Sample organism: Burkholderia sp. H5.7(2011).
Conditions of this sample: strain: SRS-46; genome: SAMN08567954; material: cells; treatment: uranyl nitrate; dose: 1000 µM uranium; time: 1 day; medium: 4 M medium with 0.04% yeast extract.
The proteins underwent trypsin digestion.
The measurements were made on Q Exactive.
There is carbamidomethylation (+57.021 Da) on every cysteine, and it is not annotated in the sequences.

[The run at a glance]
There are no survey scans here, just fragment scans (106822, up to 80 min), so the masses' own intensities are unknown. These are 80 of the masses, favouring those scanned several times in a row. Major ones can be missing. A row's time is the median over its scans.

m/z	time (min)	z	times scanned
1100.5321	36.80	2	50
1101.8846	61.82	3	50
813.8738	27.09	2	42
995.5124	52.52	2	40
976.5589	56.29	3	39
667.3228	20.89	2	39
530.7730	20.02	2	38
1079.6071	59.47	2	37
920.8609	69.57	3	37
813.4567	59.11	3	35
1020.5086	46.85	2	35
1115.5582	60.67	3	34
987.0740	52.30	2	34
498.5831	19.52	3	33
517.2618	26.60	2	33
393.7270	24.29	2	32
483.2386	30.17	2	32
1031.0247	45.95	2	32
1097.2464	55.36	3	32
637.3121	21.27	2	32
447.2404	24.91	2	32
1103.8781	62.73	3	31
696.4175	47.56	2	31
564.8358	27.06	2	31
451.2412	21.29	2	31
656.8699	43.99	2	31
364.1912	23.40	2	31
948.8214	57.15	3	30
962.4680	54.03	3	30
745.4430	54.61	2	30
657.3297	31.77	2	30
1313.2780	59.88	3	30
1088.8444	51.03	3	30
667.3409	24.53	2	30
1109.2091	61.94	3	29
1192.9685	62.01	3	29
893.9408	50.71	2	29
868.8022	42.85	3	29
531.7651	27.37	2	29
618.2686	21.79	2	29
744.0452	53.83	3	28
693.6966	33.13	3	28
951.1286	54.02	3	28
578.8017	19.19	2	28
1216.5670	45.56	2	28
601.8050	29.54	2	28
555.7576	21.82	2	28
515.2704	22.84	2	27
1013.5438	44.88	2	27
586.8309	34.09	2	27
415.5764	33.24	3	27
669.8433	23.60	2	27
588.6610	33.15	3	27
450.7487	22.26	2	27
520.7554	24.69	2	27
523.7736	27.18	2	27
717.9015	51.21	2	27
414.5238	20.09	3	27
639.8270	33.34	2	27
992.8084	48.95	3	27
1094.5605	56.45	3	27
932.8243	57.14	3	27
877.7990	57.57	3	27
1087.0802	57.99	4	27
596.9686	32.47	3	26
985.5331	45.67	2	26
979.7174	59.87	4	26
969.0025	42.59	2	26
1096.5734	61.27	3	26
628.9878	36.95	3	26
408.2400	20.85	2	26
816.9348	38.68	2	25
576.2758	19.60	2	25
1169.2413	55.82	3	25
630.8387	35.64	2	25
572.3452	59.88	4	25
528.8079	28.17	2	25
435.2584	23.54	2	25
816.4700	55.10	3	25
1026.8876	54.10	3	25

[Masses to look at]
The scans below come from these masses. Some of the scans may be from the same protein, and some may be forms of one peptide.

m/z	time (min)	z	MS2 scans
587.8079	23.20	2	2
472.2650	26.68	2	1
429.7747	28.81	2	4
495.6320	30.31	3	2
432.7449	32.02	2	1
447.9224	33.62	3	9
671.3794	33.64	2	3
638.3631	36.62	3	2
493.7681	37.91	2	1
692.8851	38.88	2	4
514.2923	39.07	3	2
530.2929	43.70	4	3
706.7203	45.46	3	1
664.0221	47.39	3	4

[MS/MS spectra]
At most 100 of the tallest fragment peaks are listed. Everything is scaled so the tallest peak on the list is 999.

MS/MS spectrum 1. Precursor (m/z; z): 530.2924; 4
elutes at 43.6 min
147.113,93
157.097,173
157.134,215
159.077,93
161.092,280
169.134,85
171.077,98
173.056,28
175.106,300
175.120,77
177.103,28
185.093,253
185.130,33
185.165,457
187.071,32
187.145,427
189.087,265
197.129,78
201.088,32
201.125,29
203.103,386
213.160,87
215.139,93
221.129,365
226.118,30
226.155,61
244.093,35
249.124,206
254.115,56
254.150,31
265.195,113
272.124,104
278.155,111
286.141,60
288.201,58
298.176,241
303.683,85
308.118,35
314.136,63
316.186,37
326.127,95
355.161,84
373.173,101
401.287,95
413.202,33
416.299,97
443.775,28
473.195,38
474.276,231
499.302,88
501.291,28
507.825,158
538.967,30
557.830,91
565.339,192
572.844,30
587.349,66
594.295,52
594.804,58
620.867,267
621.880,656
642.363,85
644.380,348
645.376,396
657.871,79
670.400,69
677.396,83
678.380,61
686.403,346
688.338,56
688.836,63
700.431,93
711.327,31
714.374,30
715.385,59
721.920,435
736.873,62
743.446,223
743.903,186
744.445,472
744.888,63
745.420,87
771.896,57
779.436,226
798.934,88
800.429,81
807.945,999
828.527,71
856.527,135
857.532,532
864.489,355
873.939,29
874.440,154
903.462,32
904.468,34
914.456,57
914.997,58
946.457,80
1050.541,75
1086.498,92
Likeliest peptide: STTTIGDAEIDRTLDILRK
Probability correct: 0.99
From: a variant or close relative of Trigger factor (tig, A0A1R1JGI0, Burkholderia ubonensis)
Interpreted peaks: 147.113: y1 | 161.092: a2 | 171.077: b2-H2O | 189.087: b2 | 244.093: int GDA | 265.195: y4^2+ | 272.124: b3-H2O | 286.141: int IGD | 373.173: b4-H2O | 416.299: y3 | 507.825: y8^2+ | 538.967: y14^3+ | 565.339: y9^2+ | 621.880: y10^2+ | 677.396: y11-H2O^2+ | 686.403: y11^2+ | 721.920: y12^2+ | 779.436: y13^2+ | 798.934: y14-H2O^2+ | 807.945: y14^2+ | 864.489: y15^2+ | 1086.498: b11-H2O
Probably co-isolated: TTLVDQLLR, charge 2, m/z 529.82; its peaks: 175.120: y1 | 203.103: b2 | 288.201: y2 | 316.186: b3 | 401.287: y3 | 743.446: y6 | 856.527: y7

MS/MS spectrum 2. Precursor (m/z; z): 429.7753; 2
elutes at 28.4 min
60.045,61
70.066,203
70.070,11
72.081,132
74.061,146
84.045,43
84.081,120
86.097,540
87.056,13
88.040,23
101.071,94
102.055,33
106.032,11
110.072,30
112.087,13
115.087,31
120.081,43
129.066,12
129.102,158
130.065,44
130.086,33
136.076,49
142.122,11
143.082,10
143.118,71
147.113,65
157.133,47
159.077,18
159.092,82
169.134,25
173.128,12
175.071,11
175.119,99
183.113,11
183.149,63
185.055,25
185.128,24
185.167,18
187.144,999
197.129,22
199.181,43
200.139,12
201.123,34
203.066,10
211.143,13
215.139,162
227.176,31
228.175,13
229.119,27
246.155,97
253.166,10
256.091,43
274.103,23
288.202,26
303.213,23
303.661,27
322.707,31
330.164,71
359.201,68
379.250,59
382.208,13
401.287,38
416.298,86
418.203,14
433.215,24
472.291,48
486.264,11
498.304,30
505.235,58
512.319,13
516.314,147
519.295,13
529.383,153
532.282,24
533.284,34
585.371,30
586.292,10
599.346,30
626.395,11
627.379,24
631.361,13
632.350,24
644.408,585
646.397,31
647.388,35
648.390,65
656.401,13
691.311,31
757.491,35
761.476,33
Likeliest peptide: TLDILRK
Probability correct: 0.98
From: Trigger factor (tig, A0A1R1JGI0, Burkholderia ubonensis)
Interpreted peaks: 74.061: a1 | 84.081: immonium K-NH3 | 86.097: immonium L/I | 88.040: immonium D | 112.087: immonium R-NH3 | 129.102: y1-H2O | 130.086: y1-NH3 | 147.113: y1 | 187.144: a2 | 197.129: b2-H2O | 199.181: int IL-CO | 201.123: int LD-CO | 215.139: b2 | 227.176: int IL | 229.119: int LD | 303.213: y2 | 322.707: y5^2+ | 330.164: b3 | 379.250: y6^2+ | 416.298: y3 | 498.304: int DILR | 529.383: y4 | 626.395: y5-H2O | 627.379: y5-NH3 | 644.408: y5 | 757.491: y6
Probably co-isolated: DSALIPSR, charge 2, m/z 429.74; its peaks: 175.119: y1 | 203.066: b2 | 274.103: b3 | 359.201: y3 | 472.291: y4 | 585.371: y5

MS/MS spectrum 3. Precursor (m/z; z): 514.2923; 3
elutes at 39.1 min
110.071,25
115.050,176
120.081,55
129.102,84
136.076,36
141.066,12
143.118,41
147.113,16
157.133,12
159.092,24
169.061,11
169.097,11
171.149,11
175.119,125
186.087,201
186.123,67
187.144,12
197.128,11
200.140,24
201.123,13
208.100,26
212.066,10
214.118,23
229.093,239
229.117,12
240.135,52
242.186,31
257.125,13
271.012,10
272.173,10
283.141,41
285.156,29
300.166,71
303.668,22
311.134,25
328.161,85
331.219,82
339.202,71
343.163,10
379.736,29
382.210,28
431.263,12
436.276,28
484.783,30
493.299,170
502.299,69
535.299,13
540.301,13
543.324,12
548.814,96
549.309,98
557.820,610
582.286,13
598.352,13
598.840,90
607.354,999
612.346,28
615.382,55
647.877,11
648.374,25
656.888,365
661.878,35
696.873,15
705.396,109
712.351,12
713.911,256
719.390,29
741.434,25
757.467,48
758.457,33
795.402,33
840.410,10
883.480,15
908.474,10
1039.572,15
Likeliest peptide: (+43.01)-ANVVENLGKLERR
Probability correct: 0.80
From: Trigger factor (tig, A0A1R1JGI0, Burkholderia ubonensis), if the peptide is right
Interpreted peaks: 115.050: b1 | 175.119: y1 | 186.123: int GK | 201.123: int VE-CO | 212.066: b2-NH3 | 214.118: int NV | 229.093: b2 | 229.117: int VE | 242.186: int KL | 285.156: int NLG | 300.166: a3 | 311.134: b3-NH3 | 328.161: b3 | 331.219: y2 | 343.163: int VEN | 379.736: y6^2+ | 436.276: y7^2+ | 484.783: y8-NH3^2+ | 493.299: y8^2+ | 548.814: y9-H2O^2+ | 549.309: y9-NH3^2+ | 557.820: y9^2+ | 598.352: y10-H2O^2+ | 598.840: y10-NH3^2+ | 607.354: y10^2+ | 647.877: y11-H2O^2+ | 648.374: y11-NH3^2+ | 656.888: y11^2+ | 705.396: y12-NH3^2+ | 713.911: y12^2+ | 741.434: y6-NH3 | 758.457: y6

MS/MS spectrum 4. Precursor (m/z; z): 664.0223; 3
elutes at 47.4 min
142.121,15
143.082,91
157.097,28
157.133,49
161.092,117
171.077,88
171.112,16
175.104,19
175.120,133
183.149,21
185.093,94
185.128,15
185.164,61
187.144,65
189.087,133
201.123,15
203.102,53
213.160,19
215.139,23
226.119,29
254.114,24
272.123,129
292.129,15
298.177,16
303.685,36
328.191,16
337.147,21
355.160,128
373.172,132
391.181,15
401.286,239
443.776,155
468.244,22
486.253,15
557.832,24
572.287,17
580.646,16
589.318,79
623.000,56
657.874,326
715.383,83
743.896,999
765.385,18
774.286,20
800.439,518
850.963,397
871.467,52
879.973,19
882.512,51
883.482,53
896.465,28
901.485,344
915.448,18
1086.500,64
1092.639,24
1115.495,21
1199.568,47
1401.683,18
Against scan 1, this peptide measures about 128.10 Da lighter. Recurring here: scan 1's b2. Moved by the same mass, divided by the ion's charge: scan 1's y8^2+ to 443.776 (y7^2+ here), y10^2+ to 557.832 (y9^2+ here), y12^2+ to 657.874 (y11^2+ here), y13^2+ to 715.383 (y12^2+ here), y14^2+ to 743.896 (y13^2+ here).
Likeliest peptide: STTTIGDAEIDRTLDILR
Probability correct: 0.99
From: a variant or close relative of Trigger factor (tig, A0A1R1JGI0, Burkholderia ubonensis)
Interpreted peaks: 161.092: a2 | 171.077: b2-H2O | 171.112: int IG | 175.120: y1 | 185.093: int TT-H2O | 187.144: int TI-CO | 189.087: b2 | 203.102: int TT | 215.139: int TI | 272.123: b3-H2O | 373.172: b4-H2O | 391.181: b4 | 401.286: y3 | 443.776: y7^2+ | 486.253: b5-H2O | 557.832: y9^2+ | 657.874: y11^2+ | 715.383: y12^2+ | 743.896: y13^2+ | 800.439: y14^2+ | 850.963: y15^2+ | 901.485: y16^2+ | 1086.500: b11-H2O

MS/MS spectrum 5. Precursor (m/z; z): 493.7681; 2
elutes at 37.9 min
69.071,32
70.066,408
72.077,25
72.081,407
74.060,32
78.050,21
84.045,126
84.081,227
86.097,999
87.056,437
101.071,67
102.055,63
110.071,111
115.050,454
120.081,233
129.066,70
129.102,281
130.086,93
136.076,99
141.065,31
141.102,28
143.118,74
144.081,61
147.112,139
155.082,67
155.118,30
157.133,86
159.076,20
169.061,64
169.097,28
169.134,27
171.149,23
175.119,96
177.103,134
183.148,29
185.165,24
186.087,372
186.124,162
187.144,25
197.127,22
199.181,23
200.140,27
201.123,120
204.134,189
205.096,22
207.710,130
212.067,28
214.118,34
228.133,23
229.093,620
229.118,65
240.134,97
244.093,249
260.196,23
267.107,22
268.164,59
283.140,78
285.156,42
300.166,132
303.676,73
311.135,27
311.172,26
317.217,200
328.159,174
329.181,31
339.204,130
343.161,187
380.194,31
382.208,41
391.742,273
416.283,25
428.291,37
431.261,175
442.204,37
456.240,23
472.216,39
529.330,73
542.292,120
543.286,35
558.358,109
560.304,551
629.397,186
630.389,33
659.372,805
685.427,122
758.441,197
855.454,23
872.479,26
Likeliest peptide: (+43.01)-ANVVENLGK
Probability correct: 0.85
From: Trigger factor (tig, A0A1R1JGI0, Burkholderia ubonensis)
Interpreted peaks: 72.081: immonium V | 84.045: immonium E-H2O | 84.081: immonium K-NH3 | 86.097: immonium L/I | 87.056: a1 | 102.055: immonium E | 115.050: b1 | 129.102: y1-H2O | 130.086: y1-NH3 | 147.112: y1 | 186.124: y2-H2O | 200.140: int NL-CO | 201.123: int VE-CO | 204.134: y2 | 212.067: b2-NH3 | 214.118: int NV | 228.133: int NL | 229.093: b2 | 229.118: int VE | 244.093: int EN | 285.156: int NLG | 300.166: a3 | 311.135: b3-NH3 | 317.217: y3 | 328.159: b3 | 343.161: int VEN | 431.261: y4 | 542.292: y5-H2O | 560.304: y5 | 659.372: y6 | 758.441: y7 | 855.454: y8-NH3 | 872.479: y8

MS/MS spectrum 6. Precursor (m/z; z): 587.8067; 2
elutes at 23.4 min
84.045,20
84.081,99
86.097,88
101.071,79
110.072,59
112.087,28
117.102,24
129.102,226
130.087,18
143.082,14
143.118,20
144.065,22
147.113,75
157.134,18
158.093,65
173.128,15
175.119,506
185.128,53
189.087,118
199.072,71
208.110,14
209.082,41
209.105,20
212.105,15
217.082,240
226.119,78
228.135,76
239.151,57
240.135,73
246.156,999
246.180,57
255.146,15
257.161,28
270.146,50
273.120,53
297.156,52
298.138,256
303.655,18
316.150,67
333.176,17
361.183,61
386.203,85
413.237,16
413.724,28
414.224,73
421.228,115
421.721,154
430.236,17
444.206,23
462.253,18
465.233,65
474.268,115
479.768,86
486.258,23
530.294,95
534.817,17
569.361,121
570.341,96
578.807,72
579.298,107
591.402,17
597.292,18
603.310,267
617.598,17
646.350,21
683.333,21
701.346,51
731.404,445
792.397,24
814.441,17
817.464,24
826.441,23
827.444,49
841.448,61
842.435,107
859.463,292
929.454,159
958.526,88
Likeliest peptide: DTVQKEIDAR
Probability correct: 0.99
From: Trigger factor (tig, A0A1R1JGI0, Burkholderia ubonensis)
Interpreted peaks: 84.045: immonium E-H2O | 84.081: immonium K-NH3 | 86.097: immonium L/I | 101.071: immonium Q | 112.087: immonium R-NH3 | 158.093: y1-NH3 | 175.119: y1 | 189.087: a2 | 199.072: b2-H2O | 217.082: b2 | 228.135: int VQ | 246.156: y2 | 257.161: int QK | 298.138: b3-H2O | 316.150: b3 | 361.183: y3 | 386.203: int QKE | 421.228: y7-H2O^2+ | 421.721: y7-NH3^2+ | 430.236: y7^2+ | 444.206: b4 | 465.233: b8^2+ | 474.268: y4 | 479.768: y8^2+ | 486.258: int KEID | 530.294: y9^2+ | 578.807: precursor-H2O^2+ | 579.298: precursor-NH3^2+ | 603.310: y5 | 683.333: b6-H2O | 701.346: b6 | 731.404: y6 | 841.448: y7-H2O | 842.435: y7-NH3 | 859.463: y7 | 929.454: b8 | 958.526: y8

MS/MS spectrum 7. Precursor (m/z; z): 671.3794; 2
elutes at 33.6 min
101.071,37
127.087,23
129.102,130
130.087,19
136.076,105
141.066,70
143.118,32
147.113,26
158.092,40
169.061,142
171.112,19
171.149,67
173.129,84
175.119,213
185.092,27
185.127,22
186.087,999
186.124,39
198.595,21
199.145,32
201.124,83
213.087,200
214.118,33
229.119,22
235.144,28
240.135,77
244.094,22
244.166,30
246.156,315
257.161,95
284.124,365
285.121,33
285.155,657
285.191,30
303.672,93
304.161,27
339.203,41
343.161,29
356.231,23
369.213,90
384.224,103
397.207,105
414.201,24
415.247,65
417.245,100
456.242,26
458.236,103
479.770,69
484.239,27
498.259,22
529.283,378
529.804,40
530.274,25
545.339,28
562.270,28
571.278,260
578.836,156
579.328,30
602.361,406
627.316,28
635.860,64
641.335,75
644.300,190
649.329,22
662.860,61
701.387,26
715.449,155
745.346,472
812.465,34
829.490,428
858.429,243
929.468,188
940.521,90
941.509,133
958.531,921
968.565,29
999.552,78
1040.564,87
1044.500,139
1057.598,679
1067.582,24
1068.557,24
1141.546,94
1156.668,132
Likeliest peptide: ANVVENLGKLER
Probability correct: 0.99
From: Trigger factor (tig, A0A1R1JGI0, Burkholderia ubonensis)
Interpreted peaks: 143.118: int LG-CO | 158.092: a2 | 169.061: b2-NH3 | 171.112: int LG | 171.149: int VV-CO | 175.119: y1 | 186.087: b2 | 186.124: int GK | 199.145: int VV | 201.124: int VE-CO | 214.118: int NV | 229.119: int VE | 244.094: int EN | 257.161: a3 | 285.155: b3 | 304.161: y2 | 343.161: int VEN | 356.231: a4 | 384.224: b4 | 414.201: int ENLG | 415.247: y7^2+ | 417.245: y3 | 456.242: int VENL | 479.770: y8^2+ | 545.339: y4 | 578.836: y10^2+ | 602.361: y5 | 635.860: y11^2+ | 662.860: precursor-NH3^2+ | 715.449: y6 | 812.465: y7-NH3 | 829.490: y7 | 940.521: y8-H2O | 941.509: y8-NH3 | 958.531: y8 | 1040.564: y9-NH3 | 1057.598: y9 | 1156.668: y10

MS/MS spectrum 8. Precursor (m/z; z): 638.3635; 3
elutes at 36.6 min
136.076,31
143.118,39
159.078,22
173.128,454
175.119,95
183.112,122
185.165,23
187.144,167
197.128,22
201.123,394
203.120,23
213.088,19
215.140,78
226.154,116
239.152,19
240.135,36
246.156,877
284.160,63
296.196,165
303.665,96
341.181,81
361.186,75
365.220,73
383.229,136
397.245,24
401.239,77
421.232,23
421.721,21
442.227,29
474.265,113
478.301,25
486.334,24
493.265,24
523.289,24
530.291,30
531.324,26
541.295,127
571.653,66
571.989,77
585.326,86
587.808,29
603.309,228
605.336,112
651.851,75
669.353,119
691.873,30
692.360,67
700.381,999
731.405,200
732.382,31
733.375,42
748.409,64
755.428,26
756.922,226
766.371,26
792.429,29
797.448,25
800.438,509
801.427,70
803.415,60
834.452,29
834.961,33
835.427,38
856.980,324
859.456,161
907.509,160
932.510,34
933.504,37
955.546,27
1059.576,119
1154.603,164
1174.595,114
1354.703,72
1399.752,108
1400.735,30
Against scan 6, this peptide measures about 738.47 Da heavier. The peaks in common include that scan's y1, y2, y3, y4, y5, y6, y7 and y9^2+. Shifted by that mass, divided by the ion's charge: scan 6's b2 to 955.546 (b9 here), b8^2+ to 834.452 (b15^2+ here).
Likeliest peptide: VTISLPKDTVQKEIDAR
Probability correct: 0.99
From: Trigger factor (tig, A0A1R1JGI0, Burkholderia ubonensis)
Interpreted peaks: 173.128: a2 | 175.119: y1 | 183.112: b2-H2O | 187.144: int TI-CO | 197.128: int TI-H2O | 201.123: b2 | 215.140: int TI | 226.154: int PK | 246.156: y2 | 296.196: b3-H2O | 341.181: int PKD | 361.186: y3 | 383.229: b4-H2O | 401.239: b4 | 421.232: y7-H2O^2+ | 421.721: y7-NH3^2+ | 442.227: int PKDT | 474.265: y4 | 530.291: y9^2+ | 541.295: int PKDTV | 571.653: y15^3+ | 571.989: y15^3+ isotope | 587.808: y10^2+ | 603.309: y5 | 605.336: y16^3+ | 651.851: y11^2+ | 669.353: int PKDTVQ | 691.873: y12-NH3^2+ | 700.381: y12^2+ | 731.405: y6 | 748.409: y13-NH3^2+ | 756.922: y13^2+ | 800.438: y14^2+ | 834.452: b15^2+ | 834.961: b15^2+ isotope | 856.980: y15^2+ | 859.456: y7 | 907.509: y16^2+ | 955.546: b9 | 1059.576: y9 | 1174.595: y10 | 1399.752: y12

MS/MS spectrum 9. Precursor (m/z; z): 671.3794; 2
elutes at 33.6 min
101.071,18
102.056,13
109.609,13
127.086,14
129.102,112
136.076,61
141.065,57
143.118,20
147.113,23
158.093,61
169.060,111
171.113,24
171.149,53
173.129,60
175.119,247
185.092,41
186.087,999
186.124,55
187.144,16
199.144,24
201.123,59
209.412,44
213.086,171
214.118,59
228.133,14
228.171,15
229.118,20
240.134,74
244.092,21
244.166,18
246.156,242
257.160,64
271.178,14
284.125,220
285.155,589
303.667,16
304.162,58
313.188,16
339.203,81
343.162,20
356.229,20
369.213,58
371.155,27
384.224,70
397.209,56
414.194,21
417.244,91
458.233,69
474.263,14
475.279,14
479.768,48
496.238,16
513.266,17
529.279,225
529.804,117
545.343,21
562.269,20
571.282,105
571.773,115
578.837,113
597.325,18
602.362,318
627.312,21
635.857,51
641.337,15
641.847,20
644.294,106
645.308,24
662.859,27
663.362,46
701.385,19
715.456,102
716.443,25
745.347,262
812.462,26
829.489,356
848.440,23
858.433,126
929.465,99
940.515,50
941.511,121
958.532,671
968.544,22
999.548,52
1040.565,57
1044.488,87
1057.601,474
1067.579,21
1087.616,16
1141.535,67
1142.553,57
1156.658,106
Same precursor as scan 7 and at about the same time. The peaks in common include that scan's y5, y7, y8, y8^2+, y9, y10, y10^2+ and y11^2+.
Likeliest peptide: ANVVENLGKLER
Probability correct: 0.99
From: Trigger factor (tig, A0A1R1JGI0, Burkholderia ubonensis)
Interpreted peaks: 102.056: immonium E | 143.118: int LG-CO | 158.093: a2 | 169.060: b2-NH3 | 171.113: int LG | 171.149: int VV-CO | 175.119: y1 | 186.087: b2 | 186.124: int GK | 199.144: int VV | 201.123: int VE-CO | 214.118: int NV | 228.133: int NL | 229.118: int VE | 244.092: int EN | 257.160: a3 | 285.155: b3 | 304.162: y2 | 313.188: int NVV | 343.162: int VEN | 356.229: a4 | 384.224: b4 | 417.244: y3 | 479.768: y8^2+ | 496.238: b5-NH3 | 513.266: b5 | 545.343: y4 | 578.837: y10^2+ | 602.362: y5 | 627.312: b6 | 635.857: y11^2+ | 662.859: precursor-NH3^2+ | 812.462: y7-NH3 | 829.489: y7 | 940.515: y8-H2O | 941.511: y8-NH3 | 958.532: y8 | 1040.565: y9-NH3 | 1057.601: y9 | 1156.658: y10

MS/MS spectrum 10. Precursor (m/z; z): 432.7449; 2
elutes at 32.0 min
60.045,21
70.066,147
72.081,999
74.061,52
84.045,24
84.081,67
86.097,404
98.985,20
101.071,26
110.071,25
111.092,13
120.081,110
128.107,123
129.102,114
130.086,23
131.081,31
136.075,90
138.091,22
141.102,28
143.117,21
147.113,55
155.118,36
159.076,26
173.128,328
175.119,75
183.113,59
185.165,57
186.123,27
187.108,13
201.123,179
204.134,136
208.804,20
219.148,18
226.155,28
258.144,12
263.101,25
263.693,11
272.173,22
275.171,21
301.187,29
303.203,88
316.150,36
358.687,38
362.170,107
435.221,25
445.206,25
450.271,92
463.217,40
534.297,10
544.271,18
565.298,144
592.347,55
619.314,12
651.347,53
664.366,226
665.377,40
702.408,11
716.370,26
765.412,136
Likeliest peptide: VTVDFVGK
Probability correct: 0.99
From: Trigger factor (tig, A0A1R1JGI0, Burkholderia ubonensis)
Interpreted peaks: 72.081: immonium V | 74.061: immonium T | 84.081: immonium K-NH3 | 120.081: immonium F | 129.102: y1-H2O | 130.086: y1-NH3 | 147.113: y1 | 173.128: a2 | 183.113: b2-H2O | 186.123: y2-H2O | 187.108: y2-NH3 | 201.123: b2 | 204.134: y2 | 263.101: int DF | 303.203: y3 | 316.150: int TVD | 362.170: int VDF | 450.271: y4 | 463.217: int TVDF | 544.271: b5-H2O | 565.298: y5 | 664.366: y6 | 765.412: y7

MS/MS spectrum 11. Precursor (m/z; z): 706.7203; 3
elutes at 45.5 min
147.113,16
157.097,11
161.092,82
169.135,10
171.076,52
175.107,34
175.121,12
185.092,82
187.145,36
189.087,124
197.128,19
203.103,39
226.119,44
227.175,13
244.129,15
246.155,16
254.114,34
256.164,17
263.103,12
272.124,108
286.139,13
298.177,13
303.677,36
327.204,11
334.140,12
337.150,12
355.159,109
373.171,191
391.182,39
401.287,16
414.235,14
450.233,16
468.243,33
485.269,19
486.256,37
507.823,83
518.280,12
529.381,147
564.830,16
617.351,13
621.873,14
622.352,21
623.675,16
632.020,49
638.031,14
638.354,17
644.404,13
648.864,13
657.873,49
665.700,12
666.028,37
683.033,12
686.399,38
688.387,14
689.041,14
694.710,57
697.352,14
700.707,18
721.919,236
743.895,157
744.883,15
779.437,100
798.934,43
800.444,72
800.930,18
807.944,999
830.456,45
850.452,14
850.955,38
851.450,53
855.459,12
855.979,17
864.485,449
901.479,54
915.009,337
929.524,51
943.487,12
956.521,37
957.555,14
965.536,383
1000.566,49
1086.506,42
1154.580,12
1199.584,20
Same neutral mass as scan 1, in a different charge state, but 2 min later. The peaks in common include scan 1's y1, y8^2+, y10^2+, y11^2+, y12^2+, y13^2+, y14^2+ and y15^2+.
Likeliest peptide: STTTIGDAEIDRTLDILRK
Probability correct: 0.99
From: a variant or close relative of Trigger factor (tig, A0A1R1JGI0, Burkholderia ubonensis)
Interpreted peaks: 147.113: y1 | 161.092: a2 | 171.076: b2-H2O | 175.107: int TT-CO | 185.092: int TT-H2O | 189.087: b2 | 203.103: int TT | 227.175: int IL | 272.124: b3-H2O | 286.139: int IGD | 373.171: b4-H2O | 391.182: b4 | 486.256: b5-H2O | 507.823: y8^2+ | 529.381: y4 | 621.873: y10^2+ | 644.404: y5 | 686.399: y11^2+ | 700.707: precursor-H2O^3+ | 721.919: y12^2+ | 779.437: y13^2+ | 798.934: y14-H2O^2+ | 807.944: y14^2+ | 855.979: y15-NH3^2+ | 864.485: y15^2+ | 915.009: y16^2+ | 956.521: y17-H2O^2+ | 965.536: y17^2+ | 1086.506: b11-H2O

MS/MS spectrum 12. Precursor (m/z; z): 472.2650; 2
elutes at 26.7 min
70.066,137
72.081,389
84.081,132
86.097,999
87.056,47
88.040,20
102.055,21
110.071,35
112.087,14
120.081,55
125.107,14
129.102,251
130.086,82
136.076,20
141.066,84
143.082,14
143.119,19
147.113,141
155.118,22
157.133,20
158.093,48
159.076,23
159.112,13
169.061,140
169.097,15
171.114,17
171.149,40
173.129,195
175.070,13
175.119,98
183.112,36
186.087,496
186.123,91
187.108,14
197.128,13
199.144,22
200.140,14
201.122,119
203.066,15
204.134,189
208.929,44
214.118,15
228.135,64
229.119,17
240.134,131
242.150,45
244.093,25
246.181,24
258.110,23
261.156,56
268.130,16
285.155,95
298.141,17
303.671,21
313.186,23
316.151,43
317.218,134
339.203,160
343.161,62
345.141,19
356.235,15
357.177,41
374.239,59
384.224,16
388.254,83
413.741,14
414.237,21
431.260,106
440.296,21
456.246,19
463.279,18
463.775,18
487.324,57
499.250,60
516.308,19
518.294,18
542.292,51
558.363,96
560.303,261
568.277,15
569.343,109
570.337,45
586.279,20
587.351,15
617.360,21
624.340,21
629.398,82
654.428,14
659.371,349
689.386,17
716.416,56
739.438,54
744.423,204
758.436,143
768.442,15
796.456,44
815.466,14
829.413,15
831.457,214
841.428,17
Against scan 5, this peptide measures about 43.01 Da lighter. Shared peaks include that scan's y1, y2, y3, y4, y5, y6 and y7. Moved by the same mass: that scan's b2 to 186.087, b3 to 285.155.
Likeliest peptide: ANVVENLGK
Probability correct: 0.99
From: Trigger factor (tig, A0A1R1JGI0, Burkholderia ubonensis)
Interpreted peaks: 72.081: immonium V | 84.081: immonium K-NH3 | 86.097: immonium L/I | 87.056: immonium N | 102.055: immonium E | 129.102: y1-H2O | 130.086: y1-NH3 | 143.119: int LG-CO | 147.113: y1 | 158.093: a2 | 169.061: b2-NH3 | 171.114: int LG | 171.149: int VV-CO | 186.087: b2 | 186.123: y2-H2O | 187.108: y2-NH3 | 199.144: int VV | 200.140: int NL-CO | 204.134: y2 | 214.118: int NV | 228.135: int NL | 229.119: int VE | 244.093: int EN | 268.130: b3-NH3 | 285.155: b3 | 313.186: int NVV | 317.218: y3 | 343.161: int VEN | 357.177: int ENL | 384.224: b4 | 414.237: y4-NH3 | 431.260: y4 | 456.246: int VENL | 542.292: y5-H2O | 560.303: y5 | 659.371: y6 | 758.436: y7
Probably co-isolated: LSDAAVAAVK, charge 2, m/z 472.77; its peaks: 201.122: b2 | 246.181: y2 | 316.151: b3 | 388.254: y4 | 487.324: y5 | 558.363: y6 | 629.398: y7 | 744.423: y8 | 831.457: y9

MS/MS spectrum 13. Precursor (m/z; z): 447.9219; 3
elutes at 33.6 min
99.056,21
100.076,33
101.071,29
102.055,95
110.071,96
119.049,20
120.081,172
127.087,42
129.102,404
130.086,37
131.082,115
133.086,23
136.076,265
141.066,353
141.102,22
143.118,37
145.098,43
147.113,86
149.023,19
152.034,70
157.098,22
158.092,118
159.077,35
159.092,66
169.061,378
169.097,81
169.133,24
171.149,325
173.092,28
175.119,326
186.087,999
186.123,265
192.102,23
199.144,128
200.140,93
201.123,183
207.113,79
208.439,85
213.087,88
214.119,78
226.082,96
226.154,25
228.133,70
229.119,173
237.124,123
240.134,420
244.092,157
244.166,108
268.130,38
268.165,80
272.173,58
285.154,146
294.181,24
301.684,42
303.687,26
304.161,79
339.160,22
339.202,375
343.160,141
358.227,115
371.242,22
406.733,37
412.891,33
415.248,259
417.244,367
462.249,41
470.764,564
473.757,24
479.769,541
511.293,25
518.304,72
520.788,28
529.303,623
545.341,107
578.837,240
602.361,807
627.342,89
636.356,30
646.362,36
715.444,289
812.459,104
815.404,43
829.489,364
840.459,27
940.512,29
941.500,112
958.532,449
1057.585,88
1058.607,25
Same neutral mass as scan 7, at another charge and at about the same time. Recurring here: scan 7's y4, y5, y6, y7, y7^2+, y8, y8^2+ and y10^2+.
Likeliest peptide: ANVVENLGKLER
Probability correct: 0.99
From: Trigger factor (tig, A0A1R1JGI0, Burkholderia ubonensis)
Interpreted peaks: 102.055: immonium E | 158.092: a2 | 169.061: b2-NH3 | 171.149: int VV-CO | 175.119: y1 | 186.087: b2 | 186.123: int GK | 199.144: int VV | 200.140: int NL-CO | 201.123: int VE-CO | 214.119: int NV | 226.082: int EN-H2O | 228.133: int NL | 229.119: int VE | 244.092: int EN | 268.130: b3-NH3 | 285.154: b3 | 301.684: y5^2+ | 304.161: y2 | 343.160: int VEN | 358.227: y6^2+ | 406.733: y7-NH3^2+ | 415.248: y7^2+ | 417.244: y3 | 470.764: y8-H2O^2+ | 479.769: y8^2+ | 511.293: b10-NH3^2+ | 520.788: y9-NH3^2+ | 529.303: y9^2+ | 545.341: y4 | 578.837: y10^2+ | 602.361: y5 | 627.342: y11-NH3^2+ | 715.444: y6 | 812.459: y7-NH3 | 829.489: y7 | 940.512: y8-H2O | 941.500: y8-NH3 | 958.532: y8

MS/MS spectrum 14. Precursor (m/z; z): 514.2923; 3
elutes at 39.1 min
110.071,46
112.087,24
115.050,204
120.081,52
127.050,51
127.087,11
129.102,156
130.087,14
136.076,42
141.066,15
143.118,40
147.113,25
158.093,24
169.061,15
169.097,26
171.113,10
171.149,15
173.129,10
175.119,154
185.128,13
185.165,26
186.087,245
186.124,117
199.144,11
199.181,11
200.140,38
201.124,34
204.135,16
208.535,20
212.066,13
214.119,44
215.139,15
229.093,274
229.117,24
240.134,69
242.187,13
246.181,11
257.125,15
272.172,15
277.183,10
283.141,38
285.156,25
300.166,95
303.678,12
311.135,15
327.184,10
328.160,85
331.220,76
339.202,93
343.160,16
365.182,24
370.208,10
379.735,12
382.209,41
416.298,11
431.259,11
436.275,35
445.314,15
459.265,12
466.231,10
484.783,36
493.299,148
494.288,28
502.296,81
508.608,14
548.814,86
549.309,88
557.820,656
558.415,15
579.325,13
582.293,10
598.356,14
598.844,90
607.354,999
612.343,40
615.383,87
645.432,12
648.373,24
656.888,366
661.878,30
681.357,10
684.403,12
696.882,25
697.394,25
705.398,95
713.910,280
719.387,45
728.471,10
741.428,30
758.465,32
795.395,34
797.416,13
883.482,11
Against scan 5, this peptide measures about 554.33 Da heavier. Recurring here: that scan's b1, b2 and b3. Shifted by that mass: scan 5's y2 to 758.465 (y6 here).
Likeliest peptide: (+43.01)-ANVVENLGKLERR
Probability correct: 0.80
From: Trigger factor (tig, A0A1R1JGI0, Burkholderia ubonensis), if the peptide is right
Interpreted peaks: 112.087: immonium R-NH3 | 115.050: b1 | 143.118: int LG-CO | 158.093: y1-NH3 | 171.113: int LG | 171.149: int VV-CO | 175.119: y1 | 186.124: int GK | 199.144: int VV | 201.124: int VE-CO | 212.066: b2-NH3 | 214.119: int NV | 229.093: b2 | 229.117: int VE | 242.187: int KL | 285.156: int NLG | 300.166: a3 | 311.135: b3-NH3 | 328.160: b3 | 331.220: y2 | 343.160: int VEN | 379.735: y6^2+ | 436.275: y7^2+ | 484.783: y8-NH3^2+ | 493.299: y8^2+ | 548.814: y9-H2O^2+ | 549.309: y9-NH3^2+ | 557.820: y9^2+ | 598.844: y10-NH3^2+ | 607.354: y10^2+ | 648.373: y11-NH3^2+ | 656.888: y11^2+ | 705.398: y12-NH3^2+ | 713.910: y12^2+ | 758.465: y6

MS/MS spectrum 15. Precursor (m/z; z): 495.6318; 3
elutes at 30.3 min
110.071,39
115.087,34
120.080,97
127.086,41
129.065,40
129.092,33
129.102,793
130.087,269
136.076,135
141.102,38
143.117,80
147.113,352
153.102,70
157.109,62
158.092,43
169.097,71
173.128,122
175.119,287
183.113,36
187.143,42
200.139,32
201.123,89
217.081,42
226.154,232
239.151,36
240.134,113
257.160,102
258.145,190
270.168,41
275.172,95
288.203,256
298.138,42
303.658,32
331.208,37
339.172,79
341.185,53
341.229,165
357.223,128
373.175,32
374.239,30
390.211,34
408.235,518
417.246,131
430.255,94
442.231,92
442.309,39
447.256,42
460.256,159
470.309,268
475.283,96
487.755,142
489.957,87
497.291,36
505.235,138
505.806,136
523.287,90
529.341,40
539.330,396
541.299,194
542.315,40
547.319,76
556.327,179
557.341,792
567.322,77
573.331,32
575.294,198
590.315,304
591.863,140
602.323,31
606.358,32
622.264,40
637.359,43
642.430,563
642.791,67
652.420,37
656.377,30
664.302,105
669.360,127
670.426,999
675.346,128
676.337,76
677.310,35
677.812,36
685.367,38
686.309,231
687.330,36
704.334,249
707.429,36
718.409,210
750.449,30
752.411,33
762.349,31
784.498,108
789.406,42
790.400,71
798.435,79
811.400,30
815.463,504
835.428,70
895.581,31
Likeliest peptide: RVTISLPKDTVQK
Probability correct: 0.99
From: Trigger factor (tig, A0A1R1JGI0, Burkholderia ubonensis)
Interpreted peaks: 120.080: b2-NH3^2+ | 129.102: y1-H2O | 130.087: y1-NH3 | 147.113: y1 | 173.128: int VT-CO | 183.113: int VT-H2O | 201.123: int VT | 217.081: int DT | 226.154: int PK | 239.151: b2-NH3 | 257.160: y2-H2O | 258.145: y2-NH3 | 270.168: b5-H2O^2+ | 275.172: y2 | 341.185: int PKD | 357.223: b3 | 374.239: y3 | 408.235: y7^2+ | 442.231: int PKDT | 470.309: b4 | 475.283: y4 | 489.957: precursor-NH3^3+ | 497.291: b9-NH3^2+ | 505.806: b9^2+ | 539.330: b5-H2O | 541.299: int PKDTV | 547.319: b10-H2O^2+ | 556.327: b10^2+ | 557.341: b5 | 590.315: y5 | 606.358: y11-H2O^2+ | 642.430: a6 | 652.420: b6-H2O | 656.377: y12-NH3^2+ | 669.360: int PKDTVQ | 670.426: b6 | 718.409: y6 | 750.449: b7-NH3 | 798.435: y7-NH3 | 815.463: y7 | 895.581: b8

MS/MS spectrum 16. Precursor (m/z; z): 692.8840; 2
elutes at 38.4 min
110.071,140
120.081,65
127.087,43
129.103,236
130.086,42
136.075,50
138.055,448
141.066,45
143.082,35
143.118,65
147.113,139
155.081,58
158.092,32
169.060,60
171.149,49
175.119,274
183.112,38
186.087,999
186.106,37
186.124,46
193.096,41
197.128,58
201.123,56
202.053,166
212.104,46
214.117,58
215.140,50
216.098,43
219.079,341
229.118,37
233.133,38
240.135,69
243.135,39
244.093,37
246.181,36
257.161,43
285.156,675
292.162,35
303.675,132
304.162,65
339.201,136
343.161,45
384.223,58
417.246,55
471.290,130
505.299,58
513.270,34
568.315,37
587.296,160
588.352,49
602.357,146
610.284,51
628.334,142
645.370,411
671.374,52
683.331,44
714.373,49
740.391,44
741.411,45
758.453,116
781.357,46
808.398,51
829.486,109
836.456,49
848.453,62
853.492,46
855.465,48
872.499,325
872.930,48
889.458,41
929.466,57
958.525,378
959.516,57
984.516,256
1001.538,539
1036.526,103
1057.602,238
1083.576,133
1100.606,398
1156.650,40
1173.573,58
Relative to scan 7, the neutral mass is about 43.01 Da heavier. Recurring here: scan 7's b2, b3, b4, y1, y2 and y3. Moved by the same mass: scan 7's y4 to 588.352, y5 to 645.370, y6 to 758.453, y7 to 872.499, y8 to 1001.538.
Likeliest peptide: ANVVENLGK(+43.01)LER
Probability correct: 0.90
From: Trigger factor (tig, A0A1R1JGI0, Burkholderia ubonensis)
Interpreted peaks: 158.092: a2 | 169.060: b2-NH3 | 175.119: y1 | 186.087: b2 | 186.124: int NV-CO | 201.123: int VE-CO | 214.117: int NV | 215.140: int LE-CO | 216.098: int EN-CO | 229.118: int VE | 243.135: int LE | 244.093: int EN | 257.161: a3 | 285.156: b3 | 304.162: y2 | 343.161: int VEN | 384.223: b4 | 417.246: y3 | 513.270: b5 | 588.352: y4 | 610.284: b6-NH3 | 645.370: y5 | 740.391: b7 | 758.453: y6 | 855.465: y7-NH3 | 872.499: y7 | 984.516: y8-NH3 | 1001.538: y8 | 1083.576: y9-NH3 | 1100.606: y9

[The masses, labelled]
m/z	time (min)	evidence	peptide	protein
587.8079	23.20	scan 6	DTVQKEIDAR	tig
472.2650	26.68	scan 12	ANVVENLGK	tig
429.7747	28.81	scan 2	TLDILRK	tig
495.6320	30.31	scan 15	RVTISLPKDTVQK	tig
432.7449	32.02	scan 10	VTVDFVGK	tig
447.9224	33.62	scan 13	ANVVENLGKLER	tig
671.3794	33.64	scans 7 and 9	ANVVENLGKLER	tig
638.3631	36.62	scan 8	VTISLPKDTVQKEIDAR	tig
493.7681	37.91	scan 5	(+43.01)-ANVVENLGK	tig
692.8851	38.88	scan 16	ANVVENLGK(+43.01)LER	tig
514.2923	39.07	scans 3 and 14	(+43.01)-ANVVENLGKLERR (uncertain)	tig, if the peptide is right
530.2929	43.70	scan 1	STTTIGDAEIDRTLDILRK	a variant or close relative of tig
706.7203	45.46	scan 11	STTTIGDAEIDRTLDILRK	a variant or close relative of tig
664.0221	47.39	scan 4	STTTIGDAEIDRTLDILR	a variant or close relative of tig

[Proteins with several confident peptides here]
- Scans 1, 2, 4, 5, 6, 7, 8, 9, 10, 11, 12, 13, 15 and 16: 9 peptides of Trigger factor (tig, A0A1R1JGI0, Burkholderia ubonensis) or of its close relatives. Scans 3 and 14 may belong here too.